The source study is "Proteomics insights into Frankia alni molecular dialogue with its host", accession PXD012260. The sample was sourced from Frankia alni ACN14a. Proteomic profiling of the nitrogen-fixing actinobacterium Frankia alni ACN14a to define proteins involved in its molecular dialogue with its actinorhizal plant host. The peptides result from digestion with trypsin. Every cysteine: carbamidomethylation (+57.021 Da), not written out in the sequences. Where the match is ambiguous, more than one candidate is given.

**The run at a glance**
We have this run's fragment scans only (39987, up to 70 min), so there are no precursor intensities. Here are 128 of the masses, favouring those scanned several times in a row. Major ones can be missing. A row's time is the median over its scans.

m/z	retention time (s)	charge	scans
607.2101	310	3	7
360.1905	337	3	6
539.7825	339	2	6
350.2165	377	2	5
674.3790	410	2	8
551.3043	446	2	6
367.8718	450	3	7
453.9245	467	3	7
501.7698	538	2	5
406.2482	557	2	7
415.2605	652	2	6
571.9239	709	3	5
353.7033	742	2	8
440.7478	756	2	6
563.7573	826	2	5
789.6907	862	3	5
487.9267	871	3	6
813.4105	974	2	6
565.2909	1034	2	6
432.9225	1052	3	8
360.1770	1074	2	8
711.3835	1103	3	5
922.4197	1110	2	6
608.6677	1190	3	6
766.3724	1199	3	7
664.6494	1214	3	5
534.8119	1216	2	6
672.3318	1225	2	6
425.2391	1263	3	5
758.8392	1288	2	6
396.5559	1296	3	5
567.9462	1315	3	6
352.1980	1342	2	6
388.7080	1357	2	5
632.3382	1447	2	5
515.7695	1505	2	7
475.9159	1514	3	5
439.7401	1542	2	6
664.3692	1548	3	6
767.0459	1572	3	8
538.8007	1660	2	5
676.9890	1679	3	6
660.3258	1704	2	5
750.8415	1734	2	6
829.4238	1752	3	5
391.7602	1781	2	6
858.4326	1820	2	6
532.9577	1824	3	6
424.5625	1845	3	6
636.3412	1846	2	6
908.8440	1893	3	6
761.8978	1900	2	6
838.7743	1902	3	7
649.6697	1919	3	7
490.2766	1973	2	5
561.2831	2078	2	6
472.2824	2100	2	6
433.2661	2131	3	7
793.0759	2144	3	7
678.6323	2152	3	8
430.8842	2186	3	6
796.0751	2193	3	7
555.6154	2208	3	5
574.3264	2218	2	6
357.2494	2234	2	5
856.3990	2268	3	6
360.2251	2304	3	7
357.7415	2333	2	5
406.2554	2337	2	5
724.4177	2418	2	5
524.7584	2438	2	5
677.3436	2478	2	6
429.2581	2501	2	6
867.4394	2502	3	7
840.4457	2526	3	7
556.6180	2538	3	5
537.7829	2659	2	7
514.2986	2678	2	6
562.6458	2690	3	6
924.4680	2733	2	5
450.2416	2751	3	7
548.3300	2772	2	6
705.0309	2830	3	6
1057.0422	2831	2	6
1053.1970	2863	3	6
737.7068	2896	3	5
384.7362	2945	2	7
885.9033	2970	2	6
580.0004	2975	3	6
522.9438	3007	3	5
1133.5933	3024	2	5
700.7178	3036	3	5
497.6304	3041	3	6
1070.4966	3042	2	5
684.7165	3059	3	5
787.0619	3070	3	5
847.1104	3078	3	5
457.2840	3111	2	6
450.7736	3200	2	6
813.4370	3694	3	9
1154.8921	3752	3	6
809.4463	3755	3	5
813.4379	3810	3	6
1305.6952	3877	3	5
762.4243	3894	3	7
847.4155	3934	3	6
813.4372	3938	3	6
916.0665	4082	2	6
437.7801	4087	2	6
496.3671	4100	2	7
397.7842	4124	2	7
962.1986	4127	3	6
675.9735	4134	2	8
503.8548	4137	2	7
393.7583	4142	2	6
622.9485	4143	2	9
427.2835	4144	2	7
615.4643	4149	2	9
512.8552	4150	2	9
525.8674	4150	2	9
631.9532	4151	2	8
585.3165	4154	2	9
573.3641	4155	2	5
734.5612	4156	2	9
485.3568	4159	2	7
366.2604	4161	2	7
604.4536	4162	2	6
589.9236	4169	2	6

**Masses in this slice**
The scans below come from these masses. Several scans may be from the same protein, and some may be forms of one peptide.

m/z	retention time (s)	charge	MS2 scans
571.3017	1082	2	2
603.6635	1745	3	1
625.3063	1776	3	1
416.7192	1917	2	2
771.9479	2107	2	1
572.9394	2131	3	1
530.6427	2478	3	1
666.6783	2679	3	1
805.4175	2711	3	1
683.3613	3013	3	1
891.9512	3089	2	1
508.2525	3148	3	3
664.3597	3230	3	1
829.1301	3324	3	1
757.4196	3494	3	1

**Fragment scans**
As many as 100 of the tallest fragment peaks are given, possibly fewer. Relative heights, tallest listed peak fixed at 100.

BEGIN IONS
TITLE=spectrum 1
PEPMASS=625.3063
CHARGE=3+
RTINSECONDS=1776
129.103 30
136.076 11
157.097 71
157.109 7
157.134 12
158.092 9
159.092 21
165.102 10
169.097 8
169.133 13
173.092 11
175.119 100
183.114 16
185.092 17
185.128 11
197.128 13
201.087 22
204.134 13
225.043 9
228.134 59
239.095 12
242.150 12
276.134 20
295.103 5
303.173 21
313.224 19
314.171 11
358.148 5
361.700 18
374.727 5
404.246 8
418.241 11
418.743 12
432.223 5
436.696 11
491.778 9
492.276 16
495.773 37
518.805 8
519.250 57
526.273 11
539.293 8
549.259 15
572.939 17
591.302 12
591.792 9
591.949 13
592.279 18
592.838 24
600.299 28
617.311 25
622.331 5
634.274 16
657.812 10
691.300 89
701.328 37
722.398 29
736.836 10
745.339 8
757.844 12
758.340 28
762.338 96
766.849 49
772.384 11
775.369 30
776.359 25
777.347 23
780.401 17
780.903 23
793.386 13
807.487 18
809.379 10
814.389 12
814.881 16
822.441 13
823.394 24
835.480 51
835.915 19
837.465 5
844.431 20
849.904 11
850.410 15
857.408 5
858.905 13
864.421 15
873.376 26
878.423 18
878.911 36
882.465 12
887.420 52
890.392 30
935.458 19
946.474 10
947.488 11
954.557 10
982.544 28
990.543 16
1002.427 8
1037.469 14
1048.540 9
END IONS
Peak labels: 175.119 = y1+ +R | 600.299 = y9++ | 657.812 = y10++ +D | 701.328 = y11++ +S | 766.849 = y12++ +M | 823.394 = y13++ +L | 549.259 = y13+++ | 858.905 = y14++ +A | 572.939 = y14+++ | 887.420 = y15++ +G | 591.949 = y15+++ | 157.097 = b2+ +VG | 228.134 = b3+ +A | 890.392 = b9+ | 849.904 = b15++ | 157.109 = y1-H2O+ | 158.092 = y1-NH3+ | 591.792 = y9-NH3++ | 757.844 = y12-H2O++ | 758.340 = y12-NH3++ | 814.389 = y13-H2O++ | 814.881 = y13-NH3++ | 878.423 = y15-H2O++ | 878.911 = y15-NH3++ | 129.103 = a2+ | 242.150 = int GAL | 136.076 = imm Y | 592.279 = y15+++ M+1 | 850.410 = b15++ M+1
Peptide call: VGALMSDSERGEFYRR at M+1 - 0.99
Protein: Mannosylglycerate hydrolase MGH1-like glycoside hydrolase domain-containing protein (FRAAL5698, Q0RDY6)

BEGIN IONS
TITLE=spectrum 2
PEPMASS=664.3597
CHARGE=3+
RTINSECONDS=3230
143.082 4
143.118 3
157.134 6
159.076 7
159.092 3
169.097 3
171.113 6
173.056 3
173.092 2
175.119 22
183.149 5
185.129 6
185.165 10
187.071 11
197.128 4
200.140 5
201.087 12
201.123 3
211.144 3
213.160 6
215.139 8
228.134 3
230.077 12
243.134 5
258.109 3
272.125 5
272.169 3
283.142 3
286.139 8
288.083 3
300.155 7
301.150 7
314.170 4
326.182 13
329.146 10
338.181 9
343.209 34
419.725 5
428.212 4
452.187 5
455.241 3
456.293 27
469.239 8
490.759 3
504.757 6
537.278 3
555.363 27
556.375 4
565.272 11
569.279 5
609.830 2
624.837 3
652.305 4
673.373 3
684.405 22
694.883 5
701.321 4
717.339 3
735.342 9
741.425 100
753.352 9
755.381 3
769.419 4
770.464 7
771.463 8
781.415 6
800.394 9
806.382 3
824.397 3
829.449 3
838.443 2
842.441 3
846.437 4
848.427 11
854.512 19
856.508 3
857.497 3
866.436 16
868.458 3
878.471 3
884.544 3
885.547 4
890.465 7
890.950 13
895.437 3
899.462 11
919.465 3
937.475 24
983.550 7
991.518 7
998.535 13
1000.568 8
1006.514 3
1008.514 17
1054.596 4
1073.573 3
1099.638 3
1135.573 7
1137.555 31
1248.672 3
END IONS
Peak labels: 175.119 = y1+ +R | 343.209 = y3+ +PA | 456.293 = y4+ +I | 555.363 = y5+ +V | 684.405 = y6+ +E | 741.425 = y7+ +G | 854.512 = y8+ +I | 983.550 = y9+ +E | 1054.596 = y10+ +A | 452.187 = b4+ | 565.272 = b5+ +L | 283.142 = b5++ | 652.305 = b6+ +S | 753.352 = b7+ +T | 866.436 = b8+ +I | 937.475 = b9+ +A | 469.239 = b9++ | 1008.514 = b10+ +A | 504.757 = b10++ | 1137.555 = b11+ +E | 569.279 = b11++ | 326.182 = y3-NH3+ | 735.342 = b7-H2O+ | 848.427 = b8-H2O+ | 919.465 = b9-H2O+ | 537.278 = a5+ | 838.443 = a8+ | 143.082 = int AA | 143.118 = int IG-CO | 157.134 = int IA-CO | 159.076 = int GE-CO | 169.097 = int PA | 171.113 = int IG | 173.092 = int AE-CO | 183.149 = int IP-CO | 185.129 = int IA | 185.165 = int VI-CO | 187.071 = int GE | 197.128 = int TI-H2O | 201.087 = int AE | 201.123 = int LS | 211.144 = int IP | 213.160 = int VI | 215.139 = int TI | 243.134 = int EI | 272.125 = int AAE | 286.139 = int GEV | 300.155 = int EIG | 314.170 = int AEI | 338.181 = int HLS
Peptide call: ANEHLSTIAAEIGEVIPAR - 0.99
Protein: Mannosylglycerate hydrolase MGH1-like glycoside hydrolase domain-containing protein (FRAAL5698, Q0RDY6)

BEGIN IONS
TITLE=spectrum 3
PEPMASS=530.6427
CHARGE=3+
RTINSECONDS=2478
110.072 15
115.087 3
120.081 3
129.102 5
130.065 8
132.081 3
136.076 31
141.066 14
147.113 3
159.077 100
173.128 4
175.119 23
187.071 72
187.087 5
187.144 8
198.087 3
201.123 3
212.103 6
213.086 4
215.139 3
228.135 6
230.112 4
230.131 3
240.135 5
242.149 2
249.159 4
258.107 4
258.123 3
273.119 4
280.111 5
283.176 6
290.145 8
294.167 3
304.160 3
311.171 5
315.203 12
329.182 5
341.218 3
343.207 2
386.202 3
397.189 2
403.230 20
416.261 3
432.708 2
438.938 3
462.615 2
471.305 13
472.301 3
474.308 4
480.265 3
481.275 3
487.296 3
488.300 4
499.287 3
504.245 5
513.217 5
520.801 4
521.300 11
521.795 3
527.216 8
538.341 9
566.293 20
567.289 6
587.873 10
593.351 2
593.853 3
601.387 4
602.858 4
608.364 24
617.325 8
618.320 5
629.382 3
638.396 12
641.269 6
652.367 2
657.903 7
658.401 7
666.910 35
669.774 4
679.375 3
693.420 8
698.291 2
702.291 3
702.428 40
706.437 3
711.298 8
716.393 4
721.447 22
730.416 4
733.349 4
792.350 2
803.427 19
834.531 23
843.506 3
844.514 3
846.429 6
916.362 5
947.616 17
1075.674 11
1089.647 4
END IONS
Peak labels: 147.113 = y1+ +K | 315.203 = y3+ +PA | 471.305 = y4+ +R | 608.364 = y5+ +H | 721.447 = y6+ +L | 834.531 = y7+ +L | 947.616 = y8+ +L | 474.308 = y8++ | 1075.674 = y9+ +Q | 538.341 = y9++ | 587.873 = y10++ +V | 638.396 = y11++ +T | 666.910 = y12++ +G | 702.428 = y13++ +A | 187.071 = b2+ +DA | 258.107 = b3+ +A | 129.102 = y1-H2O+ | 201.123 = y2-NH3+ | 657.903 = y12-H2O++ | 658.401 = y12-NH3++ | 693.420 = y13-H2O++ | 159.077 = a2+ | 230.112 = a3+ | 228.135 = int VQ | 242.149 = int QL | 294.167 = int HR | 311.171 = int TVQ-H2O | 329.182 = int TVQ | 341.218 = int VQL | 386.202 = int GTVQ | 110.072 = imm H
Peptide call: DAAGTVQLLLHRPAK - 0.99
Protein: DUF2510 domain-containing protein (FRAAL4219, Q0RI11)

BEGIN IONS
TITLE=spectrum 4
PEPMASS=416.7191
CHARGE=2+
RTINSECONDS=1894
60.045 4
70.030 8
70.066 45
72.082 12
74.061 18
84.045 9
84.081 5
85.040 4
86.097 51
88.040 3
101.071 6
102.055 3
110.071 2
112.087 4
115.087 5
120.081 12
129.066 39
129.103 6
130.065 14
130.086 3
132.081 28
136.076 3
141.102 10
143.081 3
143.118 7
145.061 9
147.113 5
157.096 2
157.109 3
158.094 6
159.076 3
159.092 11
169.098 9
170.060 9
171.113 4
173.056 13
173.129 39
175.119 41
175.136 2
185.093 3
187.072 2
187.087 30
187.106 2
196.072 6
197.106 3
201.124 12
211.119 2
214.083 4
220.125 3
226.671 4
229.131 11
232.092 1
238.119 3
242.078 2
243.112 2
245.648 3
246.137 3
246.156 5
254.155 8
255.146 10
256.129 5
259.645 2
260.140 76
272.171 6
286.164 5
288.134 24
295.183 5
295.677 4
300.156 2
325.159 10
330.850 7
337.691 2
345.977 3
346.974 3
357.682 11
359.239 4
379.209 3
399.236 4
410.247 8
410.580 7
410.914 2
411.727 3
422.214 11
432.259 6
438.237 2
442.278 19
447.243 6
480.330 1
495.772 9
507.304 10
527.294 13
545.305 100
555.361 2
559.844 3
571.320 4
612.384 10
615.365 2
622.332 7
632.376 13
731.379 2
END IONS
Peak labels: 175.119 = y1+ +R | 246.156 = y2+ +A | 359.239 = y3+ +L | 545.305 = y5+ +EG | 731.379 = y6+ +W | 288.134 = b2+ +TW | 157.109 = y1-H2O+ | 158.094 = y1-NH3+ | 229.131 = y2-NH3+ | 399.236 = y4-NH3+ | 527.294 = y5-H2O+ | 357.682 = y6-NH3++ | 74.061 = a1+ | 260.140 = a2+ | 300.156 = int EGL | 84.045 = imm E-H2O | 86.097 = imm L/I | 102.055 = imm E | 112.087 = imm R-NH3 | 159.092 = imm W
Peptide call: TWEGLAR - 0.98
Protein: DUF2510 domain-containing protein (FRAAL4219, Q0RI11)

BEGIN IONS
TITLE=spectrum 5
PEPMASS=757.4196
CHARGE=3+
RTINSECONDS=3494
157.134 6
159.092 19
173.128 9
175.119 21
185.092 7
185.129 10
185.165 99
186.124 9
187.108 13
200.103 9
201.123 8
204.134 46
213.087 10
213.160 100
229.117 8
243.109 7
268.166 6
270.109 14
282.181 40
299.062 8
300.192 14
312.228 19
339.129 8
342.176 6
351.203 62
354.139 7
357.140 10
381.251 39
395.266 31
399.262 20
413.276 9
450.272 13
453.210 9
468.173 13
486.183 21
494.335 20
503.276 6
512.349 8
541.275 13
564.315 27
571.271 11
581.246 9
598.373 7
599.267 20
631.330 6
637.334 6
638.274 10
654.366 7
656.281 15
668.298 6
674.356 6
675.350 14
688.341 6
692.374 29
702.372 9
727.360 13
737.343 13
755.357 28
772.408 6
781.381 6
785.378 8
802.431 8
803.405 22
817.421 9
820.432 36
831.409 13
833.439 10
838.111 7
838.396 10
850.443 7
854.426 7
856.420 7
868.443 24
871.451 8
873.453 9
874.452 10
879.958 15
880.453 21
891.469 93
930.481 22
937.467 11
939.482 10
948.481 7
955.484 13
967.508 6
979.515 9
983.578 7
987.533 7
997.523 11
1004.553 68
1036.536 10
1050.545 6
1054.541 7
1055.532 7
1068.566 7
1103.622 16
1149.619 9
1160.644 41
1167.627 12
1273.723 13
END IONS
Peak labels: 204.134 = y2+ +GK | 351.203 = y3+ +F | 450.272 = y4+ +V | 564.315 = y5+ +N | 692.374 = y6+ +Q | 820.432 = y7+ +Q | 891.469 = y8+ +A | 1004.553 = y9+ +I | 1103.622 = y10+ +V | 1160.644 = y11+ +G | 1273.723 = y12+ +L | 879.958 = y17++ | 213.160 = b2+ +VI | 312.228 = b3+ +V | 399.262 = b4+ +S | 512.349 = b5+ +L | 997.523 = b10+ | 1167.627 = b12+ +LG | 186.124 = y2-H2O+ | 187.108 = y2-NH3+ | 675.350 = y6-NH3+ | 803.405 = y7-NH3+ | 987.533 = y9-NH3+ | 381.251 = b4-H2O+ | 494.335 = b5-H2O+ | 979.515 = b10-H2O+ | 1149.619 = b12-H2O+ | 185.165 = a2+ | 157.134 = int IA-CO | 173.128 = int SL-CO | 185.092 = int PD-CO | 185.129 = int IA | 200.103 = int AQ | 201.123 = int SL | 213.087 = int PD | 243.109 = int QN | 270.109 = int PDG | 282.181 = int IVS-H2O | 300.192 = int IVS | 342.176 = int QNV | 357.140 = int PDGS | 413.276 = int IVSL | 486.183 = int PDGSE | 599.267 = int PDGSEL | 880.453 = y17++ M+1
Peptide call: VIVSLPDGSELGVIAQQNVFGK - 0.99
Protein: DUF2510 domain-containing protein (FRAAL4219, Q0RI11)

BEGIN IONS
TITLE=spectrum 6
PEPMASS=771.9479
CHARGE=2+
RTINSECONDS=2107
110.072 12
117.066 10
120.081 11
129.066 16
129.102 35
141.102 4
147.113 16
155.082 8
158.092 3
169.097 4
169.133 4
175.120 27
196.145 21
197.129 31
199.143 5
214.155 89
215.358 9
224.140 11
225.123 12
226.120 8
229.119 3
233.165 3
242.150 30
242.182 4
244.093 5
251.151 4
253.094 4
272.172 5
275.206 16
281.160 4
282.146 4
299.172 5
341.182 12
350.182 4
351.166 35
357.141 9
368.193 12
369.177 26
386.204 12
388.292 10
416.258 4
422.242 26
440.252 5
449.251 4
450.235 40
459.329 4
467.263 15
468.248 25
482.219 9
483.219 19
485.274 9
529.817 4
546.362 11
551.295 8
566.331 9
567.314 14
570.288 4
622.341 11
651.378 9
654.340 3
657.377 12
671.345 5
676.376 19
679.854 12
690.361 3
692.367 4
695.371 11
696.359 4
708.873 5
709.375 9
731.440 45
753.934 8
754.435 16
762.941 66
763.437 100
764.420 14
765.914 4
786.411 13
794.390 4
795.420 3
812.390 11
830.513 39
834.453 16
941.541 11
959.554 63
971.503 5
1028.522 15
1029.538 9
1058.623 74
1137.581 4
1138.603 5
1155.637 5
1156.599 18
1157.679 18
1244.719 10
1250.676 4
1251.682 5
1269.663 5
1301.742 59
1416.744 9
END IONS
Peak labels: 147.113 = y1+ +K | 275.206 = y2+ +K | 388.292 = y3+ +L | 459.329 = y4+ +A | 546.362 = y5+ +S | 731.440 = y7+ +GQ | 830.513 = y8+ +V | 959.554 = y9+ +E | 1058.623 = y10+ +V | 529.817 = y10++ | 1157.679 = y11+ +V | 1244.719 = y12+ +S | 1301.742 = y13+ +G | 651.378 = y13++ | 242.150 = b2+ +QI | 299.172 = b3+ +G | 386.204 = b4+ +S | 485.274 = b5+ +V | 129.102 = y1-H2O+ | 941.541 = y9-H2O+ | 224.140 = b2-H2O+ | 225.123 = b2-NH3+ | 281.160 = b3-H2O+ | 282.146 = b3-NH3+ | 368.193 = b4-H2O+ | 369.177 = b4-NH3+ | 467.263 = b5-H2O+ | 468.248 = b5-NH3+ | 566.331 = b6-H2O+ | 567.314 = b6-NH3+ | 695.371 = b7-H2O+ | 696.359 = b7-NH3+ | 795.420 = b8-NH3+ | 1137.581 = b12-H2O+ | 1250.676 = b13-H2O+ | 214.155 = a2+ | 762.941 = p-H2O++ | 763.437 = p-NH3++ | 199.143 = int VV | 229.119 = int VE | 1251.682 = b13-H2O+ M+1
Peptide call: QIGSVVEVGQSALKK - 0.99
Protein: DUF2510 domain-containing protein (FRAAL4219, Q0RI11)

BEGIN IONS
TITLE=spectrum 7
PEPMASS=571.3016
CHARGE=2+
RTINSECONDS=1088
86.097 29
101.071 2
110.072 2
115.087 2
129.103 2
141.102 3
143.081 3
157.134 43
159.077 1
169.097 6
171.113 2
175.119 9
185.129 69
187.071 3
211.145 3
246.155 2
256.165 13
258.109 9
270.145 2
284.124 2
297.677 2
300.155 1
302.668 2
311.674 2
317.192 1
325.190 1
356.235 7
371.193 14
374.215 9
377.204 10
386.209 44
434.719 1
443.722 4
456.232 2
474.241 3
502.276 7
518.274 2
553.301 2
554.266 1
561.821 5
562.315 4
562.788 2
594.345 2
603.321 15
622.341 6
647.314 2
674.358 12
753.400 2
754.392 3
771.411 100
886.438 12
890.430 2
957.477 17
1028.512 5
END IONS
Peak labels: 175.119 = y1+ +R | 246.155 = y2+ +A | 317.192 = y3+ +A | 374.215 = y4+ +G | 502.276 = y5+ +Q | 603.321 = y6+ +T | 674.358 = y7+ +A | 771.411 = y8+ +P | 386.209 = y8++ | 886.438 = y9+ +D | 443.722 = y9++ | 957.477 = y10+ +A | 1028.512 = y11+ +A | 185.129 = b2+ +LA | 256.165 = b3+ +A | 371.193 = b4+ +D | 753.400 = y8-H2O+ | 377.204 = y8-H2O++ | 434.719 = y9-H2O++ | 157.134 = a2+ | 562.788 = p-NH3++ | 115.087 = int AA-CO | 141.102 = int PA-CO | 143.081 = int AA | 159.077 = int AD-CO | 169.097 = int PA | 187.071 = int AD | 258.109 = int AAD | 270.145 = int PAT | 284.124 = int ADP | 86.097 = imm L/I | 101.071 = imm Q
Peptide call: LAADPATQGAAR - 0.99
Protein: DUF402 domain-containing protein (FRAAL4223, Q0RI07)

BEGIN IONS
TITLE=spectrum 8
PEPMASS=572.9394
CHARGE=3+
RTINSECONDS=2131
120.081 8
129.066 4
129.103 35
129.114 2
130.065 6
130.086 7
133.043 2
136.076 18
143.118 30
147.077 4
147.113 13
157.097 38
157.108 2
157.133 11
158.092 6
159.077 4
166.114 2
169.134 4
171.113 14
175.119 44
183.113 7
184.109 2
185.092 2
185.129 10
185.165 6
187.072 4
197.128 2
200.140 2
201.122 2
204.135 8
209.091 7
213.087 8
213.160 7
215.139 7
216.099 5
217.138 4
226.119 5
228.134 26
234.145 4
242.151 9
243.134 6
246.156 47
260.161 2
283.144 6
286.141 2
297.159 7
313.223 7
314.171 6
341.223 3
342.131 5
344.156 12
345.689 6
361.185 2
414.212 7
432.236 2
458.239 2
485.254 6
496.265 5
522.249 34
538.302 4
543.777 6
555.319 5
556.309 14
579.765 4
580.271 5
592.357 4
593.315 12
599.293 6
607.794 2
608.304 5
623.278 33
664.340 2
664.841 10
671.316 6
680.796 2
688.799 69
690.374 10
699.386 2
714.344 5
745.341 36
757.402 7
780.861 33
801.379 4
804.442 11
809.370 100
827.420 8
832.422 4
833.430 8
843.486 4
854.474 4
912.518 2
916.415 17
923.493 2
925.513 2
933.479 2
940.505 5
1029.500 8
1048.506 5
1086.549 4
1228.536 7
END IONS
Peak labels: 175.119 = y1+ +R | 485.254 = y3+ +FY | 671.316 = y5+ +GE | 827.420 = y6+ +R | 414.212 = y6++ | 522.249 = y8++ +SE | 579.765 = y9++ +D | 623.278 = y10++ +S | 688.799 = y11++ +M | 745.341 = y12++ +L | 780.861 = y13++ +A | 809.370 = y14++ +G | 157.097 = b2+ +VG | 228.134 = b3+ +A | 341.223 = b4+ +L | 157.108 = y1-H2O+ | 158.092 = y1-NH3+ | 129.103 = a2+ | 200.140 = a3+ | 313.223 = a4+ | 129.066 = int GA | 157.133 = int AL-CO | 159.077 = int GE-CO | 185.129 = int AL | 187.072 = int GE | 242.151 = int GAL | 120.081 = imm F | 129.114 = imm R | 136.076 = imm Y | 580.271 = y9++ M+1
Peptide call: VGALMSDSERGEFYR - 0.99
Protein: Mannosylglycerate hydrolase MGH1-like glycoside hydrolase domain-containing protein (FRAAL5698, Q0RDY6)

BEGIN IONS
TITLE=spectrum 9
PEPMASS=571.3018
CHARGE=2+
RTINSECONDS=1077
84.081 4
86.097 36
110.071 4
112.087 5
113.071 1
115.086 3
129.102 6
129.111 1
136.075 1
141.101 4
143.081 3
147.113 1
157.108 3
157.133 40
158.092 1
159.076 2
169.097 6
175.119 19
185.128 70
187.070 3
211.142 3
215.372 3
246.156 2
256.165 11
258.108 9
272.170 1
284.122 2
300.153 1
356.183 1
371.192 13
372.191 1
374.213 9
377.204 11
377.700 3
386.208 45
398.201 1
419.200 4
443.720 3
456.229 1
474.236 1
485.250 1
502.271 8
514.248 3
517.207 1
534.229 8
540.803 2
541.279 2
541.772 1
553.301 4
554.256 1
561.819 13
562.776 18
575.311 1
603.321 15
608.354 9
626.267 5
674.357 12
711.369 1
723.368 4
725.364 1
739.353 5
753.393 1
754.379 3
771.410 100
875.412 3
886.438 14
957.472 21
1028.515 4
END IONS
The same precursor as scan 7 and at about the same time. Shared peaks include scan 7's y6+, y7+, y8+, y8++, y9+, y9++, y10+ and y11+.
Peak labels: 175.119 = y1+ +R | 246.156 = y2+ +A | 374.213 = y4+ +GA | 502.271 = y5+ +Q | 603.321 = y6+ +T | 674.357 = y7+ +A | 771.410 = y8+ +P | 386.208 = y8++ | 886.438 = y9+ +D | 443.720 = y9++ | 957.472 = y10+ +A | 1028.515 = y11+ +A | 185.128 = b2+ +LA | 256.165 = b3+ +A | 371.192 = b4+ +D | 157.108 = y1-H2O+ | 158.092 = y1-NH3+ | 485.250 = y5-NH3+ | 753.393 = y8-H2O+ | 754.379 = y8-NH3+ | 377.204 = y8-H2O++ | 157.133 = a2+ | 115.086 = int AA-CO | 141.101 = int PA-CO | 143.081 = int AA | 159.076 = int AD-CO | 169.097 = int PA | 187.070 = int AD | 258.108 = int AAD | 284.122 = int ADP | 398.201 = int PATQ | 86.097 = imm L/I | 112.087 = imm R-NH3
Peptide call: LAADPATQGAAR - 0.99
Protein: DUF402 domain-containing protein (FRAAL4223, Q0RI07)

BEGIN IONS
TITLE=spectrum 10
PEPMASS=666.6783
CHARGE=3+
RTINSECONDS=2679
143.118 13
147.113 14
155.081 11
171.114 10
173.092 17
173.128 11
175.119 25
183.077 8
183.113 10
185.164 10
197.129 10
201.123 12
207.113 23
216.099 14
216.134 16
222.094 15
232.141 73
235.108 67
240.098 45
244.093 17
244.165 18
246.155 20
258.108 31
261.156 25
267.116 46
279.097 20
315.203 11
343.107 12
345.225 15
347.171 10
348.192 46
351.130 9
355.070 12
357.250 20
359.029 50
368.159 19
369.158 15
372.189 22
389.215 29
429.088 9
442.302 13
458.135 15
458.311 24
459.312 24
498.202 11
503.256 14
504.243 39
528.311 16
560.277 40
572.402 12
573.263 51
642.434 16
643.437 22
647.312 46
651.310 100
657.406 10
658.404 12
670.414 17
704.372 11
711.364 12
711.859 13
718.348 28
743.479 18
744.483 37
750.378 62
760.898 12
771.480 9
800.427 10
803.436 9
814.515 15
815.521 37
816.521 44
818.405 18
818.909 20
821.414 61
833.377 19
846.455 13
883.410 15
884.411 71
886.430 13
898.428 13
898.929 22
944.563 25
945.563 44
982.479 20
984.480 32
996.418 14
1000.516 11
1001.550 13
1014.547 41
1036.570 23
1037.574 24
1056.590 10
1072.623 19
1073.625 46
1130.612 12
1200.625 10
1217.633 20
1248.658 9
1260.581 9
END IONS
Peak labels: 147.113 = y1+ +K | 261.156 = y3+ +GG | 389.215 = y4+ +Q | 504.243 = y5+ +D | 651.310 = y6+ +F | 750.378 = y7+ +V | 821.414 = y8+ +A | 984.480 = y9+ +Y | 216.134 = b2+ +SK | 442.302 = b4+ +II | 670.414 = b6+ +EV | 1014.547 = b9+ +TNE | 1248.658 = b11+ +YA | 372.189 = y4-NH3+
Peptide call: SKIIEVTNEYAVFDQGGK - 0.99
Protein: DUF2510 domain-containing protein (FRAAL4219, Q0RI11)

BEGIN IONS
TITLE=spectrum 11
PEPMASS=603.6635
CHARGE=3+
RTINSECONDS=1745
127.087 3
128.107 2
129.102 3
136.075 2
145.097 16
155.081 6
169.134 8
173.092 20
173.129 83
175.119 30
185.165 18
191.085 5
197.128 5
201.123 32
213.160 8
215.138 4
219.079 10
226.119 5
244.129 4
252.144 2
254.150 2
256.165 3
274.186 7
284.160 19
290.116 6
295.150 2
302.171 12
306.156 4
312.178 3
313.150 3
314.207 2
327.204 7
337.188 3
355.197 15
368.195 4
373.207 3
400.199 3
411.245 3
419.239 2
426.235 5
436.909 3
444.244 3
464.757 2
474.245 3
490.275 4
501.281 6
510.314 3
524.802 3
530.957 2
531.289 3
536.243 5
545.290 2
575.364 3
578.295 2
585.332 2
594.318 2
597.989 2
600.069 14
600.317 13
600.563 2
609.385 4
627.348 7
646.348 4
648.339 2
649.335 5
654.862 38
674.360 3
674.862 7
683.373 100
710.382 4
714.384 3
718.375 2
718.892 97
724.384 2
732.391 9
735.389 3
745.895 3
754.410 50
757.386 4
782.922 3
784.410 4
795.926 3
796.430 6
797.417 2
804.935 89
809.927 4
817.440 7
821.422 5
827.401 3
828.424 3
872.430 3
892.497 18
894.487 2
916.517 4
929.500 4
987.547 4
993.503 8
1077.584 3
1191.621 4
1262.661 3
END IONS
Peak labels: 175.119 = y1+ +R | 312.178 = y2+ +H | 411.245 = y3+ +V | 510.314 = y4+ +V | 609.385 = y5+ +V | 892.497 = y8+ +PGE | 524.802 = y9++ +R | 654.862 = y11++ +PY | 683.373 = y12++ +G | 718.892 = y13++ +A | 754.410 = y14++ +A | 804.935 = y15++ +T | 201.123 = b2+ +SL | 302.171 = b3+ +T | 373.207 = b4+ +A | 444.244 = b5+ +A | 295.150 = y2-NH3+ | 646.348 = y11-NH3++ | 674.862 = y12-NH3++ | 710.382 = y13-NH3++ | 745.895 = y14-NH3++ | 795.926 = y15-H2O++ | 284.160 = b3-H2O+ | 355.197 = b4-H2O+ | 426.235 = b5-H2O+ | 173.129 = a2+ | 597.989 = p-NH3+++ | 127.087 = int GP-CO | 145.097 = int TA-CO | 155.081 = int GP | 173.092 = int TA | 197.128 = int LT-H2O | 215.138 = int LT | 226.119 = int AGP | 244.129 = int TAA | 474.245 = int GPYR | 136.075 = imm Y
Peptide call: SLTAAGPYRPGEVVVHR - 0.99
Protein: DUF402 domain-containing protein (FRAAL4223, Q0RI07)

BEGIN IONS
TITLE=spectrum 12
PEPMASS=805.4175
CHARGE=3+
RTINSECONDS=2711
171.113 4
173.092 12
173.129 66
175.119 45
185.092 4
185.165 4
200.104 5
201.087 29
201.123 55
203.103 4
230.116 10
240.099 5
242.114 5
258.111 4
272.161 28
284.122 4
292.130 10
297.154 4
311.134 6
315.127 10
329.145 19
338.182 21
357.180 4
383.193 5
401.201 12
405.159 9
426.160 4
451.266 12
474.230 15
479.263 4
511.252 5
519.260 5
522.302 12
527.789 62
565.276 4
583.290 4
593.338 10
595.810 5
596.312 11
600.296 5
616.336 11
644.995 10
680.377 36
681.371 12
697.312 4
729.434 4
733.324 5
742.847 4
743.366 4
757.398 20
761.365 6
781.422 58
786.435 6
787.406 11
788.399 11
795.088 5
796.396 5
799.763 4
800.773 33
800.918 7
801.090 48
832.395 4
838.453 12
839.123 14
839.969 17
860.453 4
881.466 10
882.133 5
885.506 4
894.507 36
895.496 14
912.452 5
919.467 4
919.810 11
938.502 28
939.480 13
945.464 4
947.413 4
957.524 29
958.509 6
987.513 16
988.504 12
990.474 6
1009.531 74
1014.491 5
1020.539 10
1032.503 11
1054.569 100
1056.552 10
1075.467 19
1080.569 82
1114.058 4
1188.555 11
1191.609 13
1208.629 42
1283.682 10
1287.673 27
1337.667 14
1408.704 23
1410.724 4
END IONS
Peak labels: 175.119 = y1+ +R | 616.336 = y6+ | 729.434 = y7+ +I | 860.453 = y8+ +M | 957.524 = y9+ +P | 479.263 = y9++ | 1054.569 = y10+ +P | 527.789 = y10++ | 1283.682 = y12+ +TQ | 201.123 = b2+ +VT | 787.406 = b9+ | 1032.503 = b12+ +STG | 1014.491 = b12-H2O+ | 173.129 = a2+ | 230.116 = int TAG
Peptide call: VTTTAGGAQSTGVTQPPMIAEAAVR - 0.90
Protein: Mannosylglycerate hydrolase MGH1-like glycoside hydrolase domain-containing protein (FRAAL5698, Q0RDY6)

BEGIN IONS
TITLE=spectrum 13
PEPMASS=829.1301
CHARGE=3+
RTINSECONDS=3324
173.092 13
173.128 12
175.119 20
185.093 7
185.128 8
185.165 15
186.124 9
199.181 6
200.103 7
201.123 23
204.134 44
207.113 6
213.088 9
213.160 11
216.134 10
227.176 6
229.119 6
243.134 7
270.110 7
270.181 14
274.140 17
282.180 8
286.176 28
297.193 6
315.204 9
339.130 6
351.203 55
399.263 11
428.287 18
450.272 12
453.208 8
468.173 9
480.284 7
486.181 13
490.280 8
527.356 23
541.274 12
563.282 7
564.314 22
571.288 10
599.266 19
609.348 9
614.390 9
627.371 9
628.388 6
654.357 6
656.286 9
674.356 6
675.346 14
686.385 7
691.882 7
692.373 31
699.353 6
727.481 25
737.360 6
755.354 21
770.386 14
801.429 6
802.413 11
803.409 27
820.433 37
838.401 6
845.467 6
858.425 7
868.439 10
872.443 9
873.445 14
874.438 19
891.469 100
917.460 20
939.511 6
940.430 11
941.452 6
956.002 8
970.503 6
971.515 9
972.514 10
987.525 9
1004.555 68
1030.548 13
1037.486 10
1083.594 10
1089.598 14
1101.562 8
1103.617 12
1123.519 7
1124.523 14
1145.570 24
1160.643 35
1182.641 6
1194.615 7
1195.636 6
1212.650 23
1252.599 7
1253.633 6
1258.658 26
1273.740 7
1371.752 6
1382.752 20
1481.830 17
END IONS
Compared with scan 5, this peptide measures about 215.13 Da heavier. The peaks in common include that scan's y4+, y5+, y6+, y7+, y8+, y9+, y10+ and y11+. Shifted by that mass: scan 5's b2+ to 428.287 (b4+ here), b3+ to 527.356 (b5+ here), b4+ to 614.390 (b6+ here), b10+ to 1212.650 (b12+ here), b12+ to 1382.752 (b14+ here).
Peak labels: 204.134 = y2+ +GK | 351.203 = y3+ +F | 450.272 = y4+ +V | 564.314 = y5+ +N | 692.373 = y6+ +Q | 820.433 = y7+ +Q | 891.469 = y8+ +A | 1004.555 = y9+ +I | 1103.617 = y10+ +V | 1160.643 = y11+ +G | 216.134 = b2+ +SK | 315.204 = b3+ +V | 428.287 = b4+ +I | 527.356 = b5+ +V | 614.390 = b6+ +S | 1212.650 = b12+ | 1382.752 = b14+ +LG | 691.882 = b14++ | 1481.830 = b15+ +V | 186.124 = y2-H2O+ | 675.346 = y6-NH3+ | 803.409 = y7-NH3+ | 874.438 = y8-NH3+ | 987.525 = y9-NH3+ | 297.193 = b3-H2O+ | 490.280 = b10-NH3++ | 173.128 = int SL-CO | 185.093 = int PD-CO | 185.128 = int IA | 185.165 = int VI-CO | 200.103 = int AQ | 201.123 = int SL | 213.088 = int PD | 213.160 = int VI | 243.134 = int EL | 270.110 = int PDG | 270.181 = int LGV | 399.263 = int VIVS | 486.181 = int PDGSE | 599.266 = int PDGSEL
Peptide call: SKVIVSLPDGSELGVIAQQNVFGK - 0.99
Protein: DUF2510 domain-containing protein (FRAAL4219, Q0RI11)

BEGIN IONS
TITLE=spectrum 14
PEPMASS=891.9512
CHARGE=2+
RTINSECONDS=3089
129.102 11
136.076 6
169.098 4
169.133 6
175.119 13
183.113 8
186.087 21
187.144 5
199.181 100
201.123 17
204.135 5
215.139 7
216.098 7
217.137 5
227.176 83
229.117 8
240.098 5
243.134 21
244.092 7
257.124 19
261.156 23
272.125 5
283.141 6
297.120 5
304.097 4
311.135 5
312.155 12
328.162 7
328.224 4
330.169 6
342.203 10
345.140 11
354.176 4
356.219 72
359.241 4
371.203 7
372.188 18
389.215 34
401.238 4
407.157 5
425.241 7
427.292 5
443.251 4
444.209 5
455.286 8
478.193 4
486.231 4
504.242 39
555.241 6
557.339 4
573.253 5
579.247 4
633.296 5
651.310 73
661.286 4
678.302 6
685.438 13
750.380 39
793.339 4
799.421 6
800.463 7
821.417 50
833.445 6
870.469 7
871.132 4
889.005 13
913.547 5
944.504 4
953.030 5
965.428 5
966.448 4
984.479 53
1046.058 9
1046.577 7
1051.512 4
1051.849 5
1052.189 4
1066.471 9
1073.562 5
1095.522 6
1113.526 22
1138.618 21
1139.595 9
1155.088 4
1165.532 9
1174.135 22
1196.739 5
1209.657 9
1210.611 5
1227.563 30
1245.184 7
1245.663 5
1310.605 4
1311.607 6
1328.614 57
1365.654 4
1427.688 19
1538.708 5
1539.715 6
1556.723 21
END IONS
Relative to scan 10, this peptide measures about 215.13 Da lighter. Shared peaks include scan 10's y3+, y4+, y5+, y6+, y7+, y8+ and y9+. Shifted by that mass: that scan's b4+ to 227.176 (b2+ here), b6+ to 455.286 (b4+ here), b9+ to 799.421 (b7+ here).
Peak labels: 204.135 = y2+ +GK | 261.156 = y3+ +G | 389.215 = y4+ +Q | 504.242 = y5+ +D | 651.310 = y6+ +F | 750.380 = y7+ +V | 821.417 = y8+ +A | 984.479 = y9+ +Y | 1113.526 = y10+ +E | 1227.563 = y11+ +N | 1328.614 = y12+ +T | 1427.688 = y13+ +V | 1556.723 = y14+ +E | 227.176 = b2+ +II | 356.219 = b3+ +E | 455.286 = b4+ +V | 799.421 = b7+ +TNE | 129.102 = y1-H2O+ | 371.203 = y4-H2O+ | 372.188 = y4-NH3+ | 486.231 = y5-H2O+ | 633.296 = y6-H2O+ | 1095.522 = y10-H2O+ | 1310.605 = y12-H2O+ | 1538.708 = y14-H2O+ | 199.181 = a2+ | 328.224 = a3+ | 427.292 = a4+ | 183.113 = int VT-H2O | 201.123 = int VT | 215.139 = int IE-CO | 216.098 = int TN | 229.117 = int EV | 243.134 = int IE | 244.092 = int NE | 312.155 = int EVT-H2O | 330.169 = int EVT | 342.203 = int IEV | 345.140 = int TNE | 407.157 = int NEY | 443.251 = int IEVT | 444.209 = int EVTN | 478.193 = int NEYA | 136.076 = imm Y | 1311.607 = y12-H2O+ M+1 | 1539.715 = y14-H2O+ M+1
Peptide call: IIEVTNEYAVFDQGGK - 0.99
Protein: DUF2510 domain-containing protein (FRAAL4219, Q0RI11)
Probable co-eluting peptide: ANAAAGQWQPRPDDLAVLDKIAPTR (3+), giving 175.119 = y1+ | 186.087 = b2+ | 257.124 = b3+ | 328.162 = b4+ | 557.339 = y5+ | 685.438 = y6+ | 800.463 = y7+ | 913.547 = y8+ | 1196.739 = y11+

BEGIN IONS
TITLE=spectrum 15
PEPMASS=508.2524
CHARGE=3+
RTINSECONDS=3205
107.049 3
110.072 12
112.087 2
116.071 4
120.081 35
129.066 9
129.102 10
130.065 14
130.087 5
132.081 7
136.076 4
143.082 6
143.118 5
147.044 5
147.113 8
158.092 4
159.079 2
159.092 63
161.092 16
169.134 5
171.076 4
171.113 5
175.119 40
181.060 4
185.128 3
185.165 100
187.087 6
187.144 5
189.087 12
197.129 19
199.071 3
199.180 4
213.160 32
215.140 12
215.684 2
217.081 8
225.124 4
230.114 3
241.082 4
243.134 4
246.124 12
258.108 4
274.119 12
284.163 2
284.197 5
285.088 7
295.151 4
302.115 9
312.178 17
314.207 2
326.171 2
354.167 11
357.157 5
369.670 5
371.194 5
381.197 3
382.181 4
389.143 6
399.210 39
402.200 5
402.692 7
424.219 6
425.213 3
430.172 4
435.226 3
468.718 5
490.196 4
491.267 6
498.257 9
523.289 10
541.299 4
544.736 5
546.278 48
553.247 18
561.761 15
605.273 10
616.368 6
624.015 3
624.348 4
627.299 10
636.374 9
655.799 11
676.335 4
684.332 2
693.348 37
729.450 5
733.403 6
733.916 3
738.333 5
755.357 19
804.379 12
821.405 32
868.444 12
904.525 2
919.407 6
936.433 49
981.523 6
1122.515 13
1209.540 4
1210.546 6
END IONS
Peak labels: 175.119 = y1+ +R | 312.178 = y2+ +H | 399.210 = y3+ +S | 546.278 = y4+ +F | 693.348 = y5+ +F | 821.405 = y6+ +Q | 936.433 = y7+ +D | 468.718 = y7++ | 1122.515 = y8+ +W | 561.761 = y8++ | 1209.540 = y9+ +S | 605.273 = y9++ | 655.799 = y10++ +T | 213.160 = b2+ +VL | 314.207 = b3+ +T | 158.092 = y1-NH3+ | 295.151 = y2-NH3+ | 381.197 = y3-H2O+ | 382.181 = y3-NH3+ | 804.379 = y6-NH3+ | 402.200 = y6-H2O++ | 402.692 = y6-NH3++ | 919.407 = y7-NH3+ | 553.247 = y8-NH3++ | 684.332 = b6-H2O+ | 185.165 = a2+ | 161.092 = int TS-CO | 171.076 = int TS-H2O | 187.144 = int LT-CO | 189.087 = int TS | 197.129 = int LT-H2O | 215.140 = int LT | 246.124 = int SW-CO | 274.119 = int SW | 302.115 = int WD | 389.143 = int SWD | 430.172 = int WDQ | 490.196 = int TSWD | 110.072 = imm H | 112.087 = imm R-NH3 | 120.081 = imm F | 159.092 = imm W | 1210.546 = y9+ M+1
Peptide call: VLTSWDQFFSHR - 0.99
Protein: DUF2510 domain-containing protein (FRAAL4219, Q0RI11)
Probable co-eluting peptide: QELAVLLQEWHR (3+), giving 258.108 = b2+ | 371.194 = b3+ | 498.257 = y3+ | 541.299 = b5+ | 627.299 = y4+ | 755.357 = y5+ | 868.444 = y6+ | 981.523 = y7+

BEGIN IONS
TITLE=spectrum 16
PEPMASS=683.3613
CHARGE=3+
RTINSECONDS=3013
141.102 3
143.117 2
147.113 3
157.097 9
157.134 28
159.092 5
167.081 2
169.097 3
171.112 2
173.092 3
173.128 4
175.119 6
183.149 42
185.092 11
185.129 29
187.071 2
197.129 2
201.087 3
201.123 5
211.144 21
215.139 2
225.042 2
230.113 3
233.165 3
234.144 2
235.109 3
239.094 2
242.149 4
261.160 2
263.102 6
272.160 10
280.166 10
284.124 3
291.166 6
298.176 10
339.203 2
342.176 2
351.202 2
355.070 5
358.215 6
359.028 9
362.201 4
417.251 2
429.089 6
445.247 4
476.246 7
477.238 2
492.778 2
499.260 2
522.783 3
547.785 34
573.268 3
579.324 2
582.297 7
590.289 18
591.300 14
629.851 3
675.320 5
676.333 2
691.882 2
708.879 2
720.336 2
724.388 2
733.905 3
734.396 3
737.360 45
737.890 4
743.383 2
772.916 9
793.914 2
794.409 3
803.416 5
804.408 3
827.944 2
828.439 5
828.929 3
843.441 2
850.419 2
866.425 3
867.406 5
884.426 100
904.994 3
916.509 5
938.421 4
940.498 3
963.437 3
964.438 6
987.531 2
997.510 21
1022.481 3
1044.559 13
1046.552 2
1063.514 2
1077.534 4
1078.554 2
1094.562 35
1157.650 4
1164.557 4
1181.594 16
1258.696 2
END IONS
Peak labels: 175.119 = y1+ +R | 675.320 = y5+ | 803.416 = y6+ +K | 916.509 = y7+ +I | 987.531 = y8+ +A | 1044.559 = y9+ +G | 522.783 = y9++ | 1157.650 = y10+ +I | 579.324 = y10++ | 1258.696 = y11+ +T | 629.851 = y11++ | 708.879 = y13++ +GT | 772.916 = y15++ +AG | 263.102 = b2+ +FD | 827.944 = y16-H2O++ | 828.439 = y16-NH3++ | 235.109 = a2+ | 159.092 = imm W
Peptide call: FDLQAGGTTIGAIKAENWR - 0.90
Protein: DUF2510 domain-containing protein (FRAAL4219, Q0RI11)
Probable co-eluting peptide: ALSPIFFNNAGSK (2+), giving 147.113 = y1+ | 185.129 = b2+ | 234.144 = y2+ | 272.160 = b3+ | 291.166 = y3+ | 362.201 = y4+ | 476.246 = y5+ | 590.289 = y6+ | 737.360 = y7+ | 884.426 = y8+ | 997.510 = y9+ | 1094.562 = y10+ | 1181.594 = y11+

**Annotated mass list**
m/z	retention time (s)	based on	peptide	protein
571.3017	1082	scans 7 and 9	LAADPATQGAAR	DUF402 domain-containing protein (Q0RI07)
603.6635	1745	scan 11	SLTAAGPYRPGEVVVHR	DUF402 domain-containing protein (Q0RI07)
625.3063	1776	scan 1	VGALMSDSERGEFYRR at M+1	Mannosylglycerate hydrolase MGH1-like glycoside hydrolase domain-containing protein (Q0RDY6)
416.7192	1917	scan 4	TWEGLAR	DUF2510 domain-containing protein (Q0RI11)
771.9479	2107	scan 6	QIGSVVEVGQSALKK	DUF2510 domain-containing protein (Q0RI11)
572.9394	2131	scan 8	VGALMSDSERGEFYR	Mannosylglycerate hydrolase MGH1-like glycoside hydrolase domain-containing protein (Q0RDY6)
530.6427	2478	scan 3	DAAGTVQLLLHRPAK	DUF2510 domain-containing protein (Q0RI11)
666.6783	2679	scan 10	SKIIEVTNEYAVFDQGGK	DUF2510 domain-containing protein (Q0RI11)
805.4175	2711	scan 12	VTTTAGGAQSTGVTQPPMIAEAAVR	Mannosylglycerate hydrolase MGH1-like glycoside hydrolase domain-containing protein (Q0RDY6)
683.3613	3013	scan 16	FDLQAGGTTIGAIKAENWR	DUF2510 domain-containing protein (Q0RI11)
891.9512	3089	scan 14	IIEVTNEYAVFDQGGK	DUF2510 domain-containing protein (Q0RI11)
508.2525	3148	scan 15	VLTSWDQFFSHR	DUF2510 domain-containing protein (Q0RI11)
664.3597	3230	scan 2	ANEHLSTIAAEIGEVIPAR	Mannosylglycerate hydrolase MGH1-like glycoside hydrolase domain-containing protein (Q0RDY6)
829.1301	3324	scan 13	SKVIVSLPDGSELGVIAQQNVFGK	DUF2510 domain-containing protein (Q0RI11)
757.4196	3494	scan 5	VIVSLPDGSELGVIAQQNVFGK	DUF2510 domain-containing protein (Q0RI11)

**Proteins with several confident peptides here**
- Scans 1, 2, 8 and 12: 4 peptides of Mannosylglycerate hydrolase MGH1-like glycoside hydrolase domain-containing protein (FRAAL5698, Q0RDY6). These scans cover residues 112-152 and 277-295 of its 456 residues.
- Scans 3, 4, 5, 6, 10, 13, 14, 15 and 16: 9 peptides of DUF2510 domain-containing protein (FRAAL4219, Q0RI11). These scans cover residues 121-153, 157-168, 173-187, 191-214, 217-235 and 255-261 of its 305 residues.
- Scans 7, 9 and 11: 2 peptides of DUF402 domain-containing protein (FRAAL4223, Q0RI07). These scans cover residues 61-89 of its 291 residues.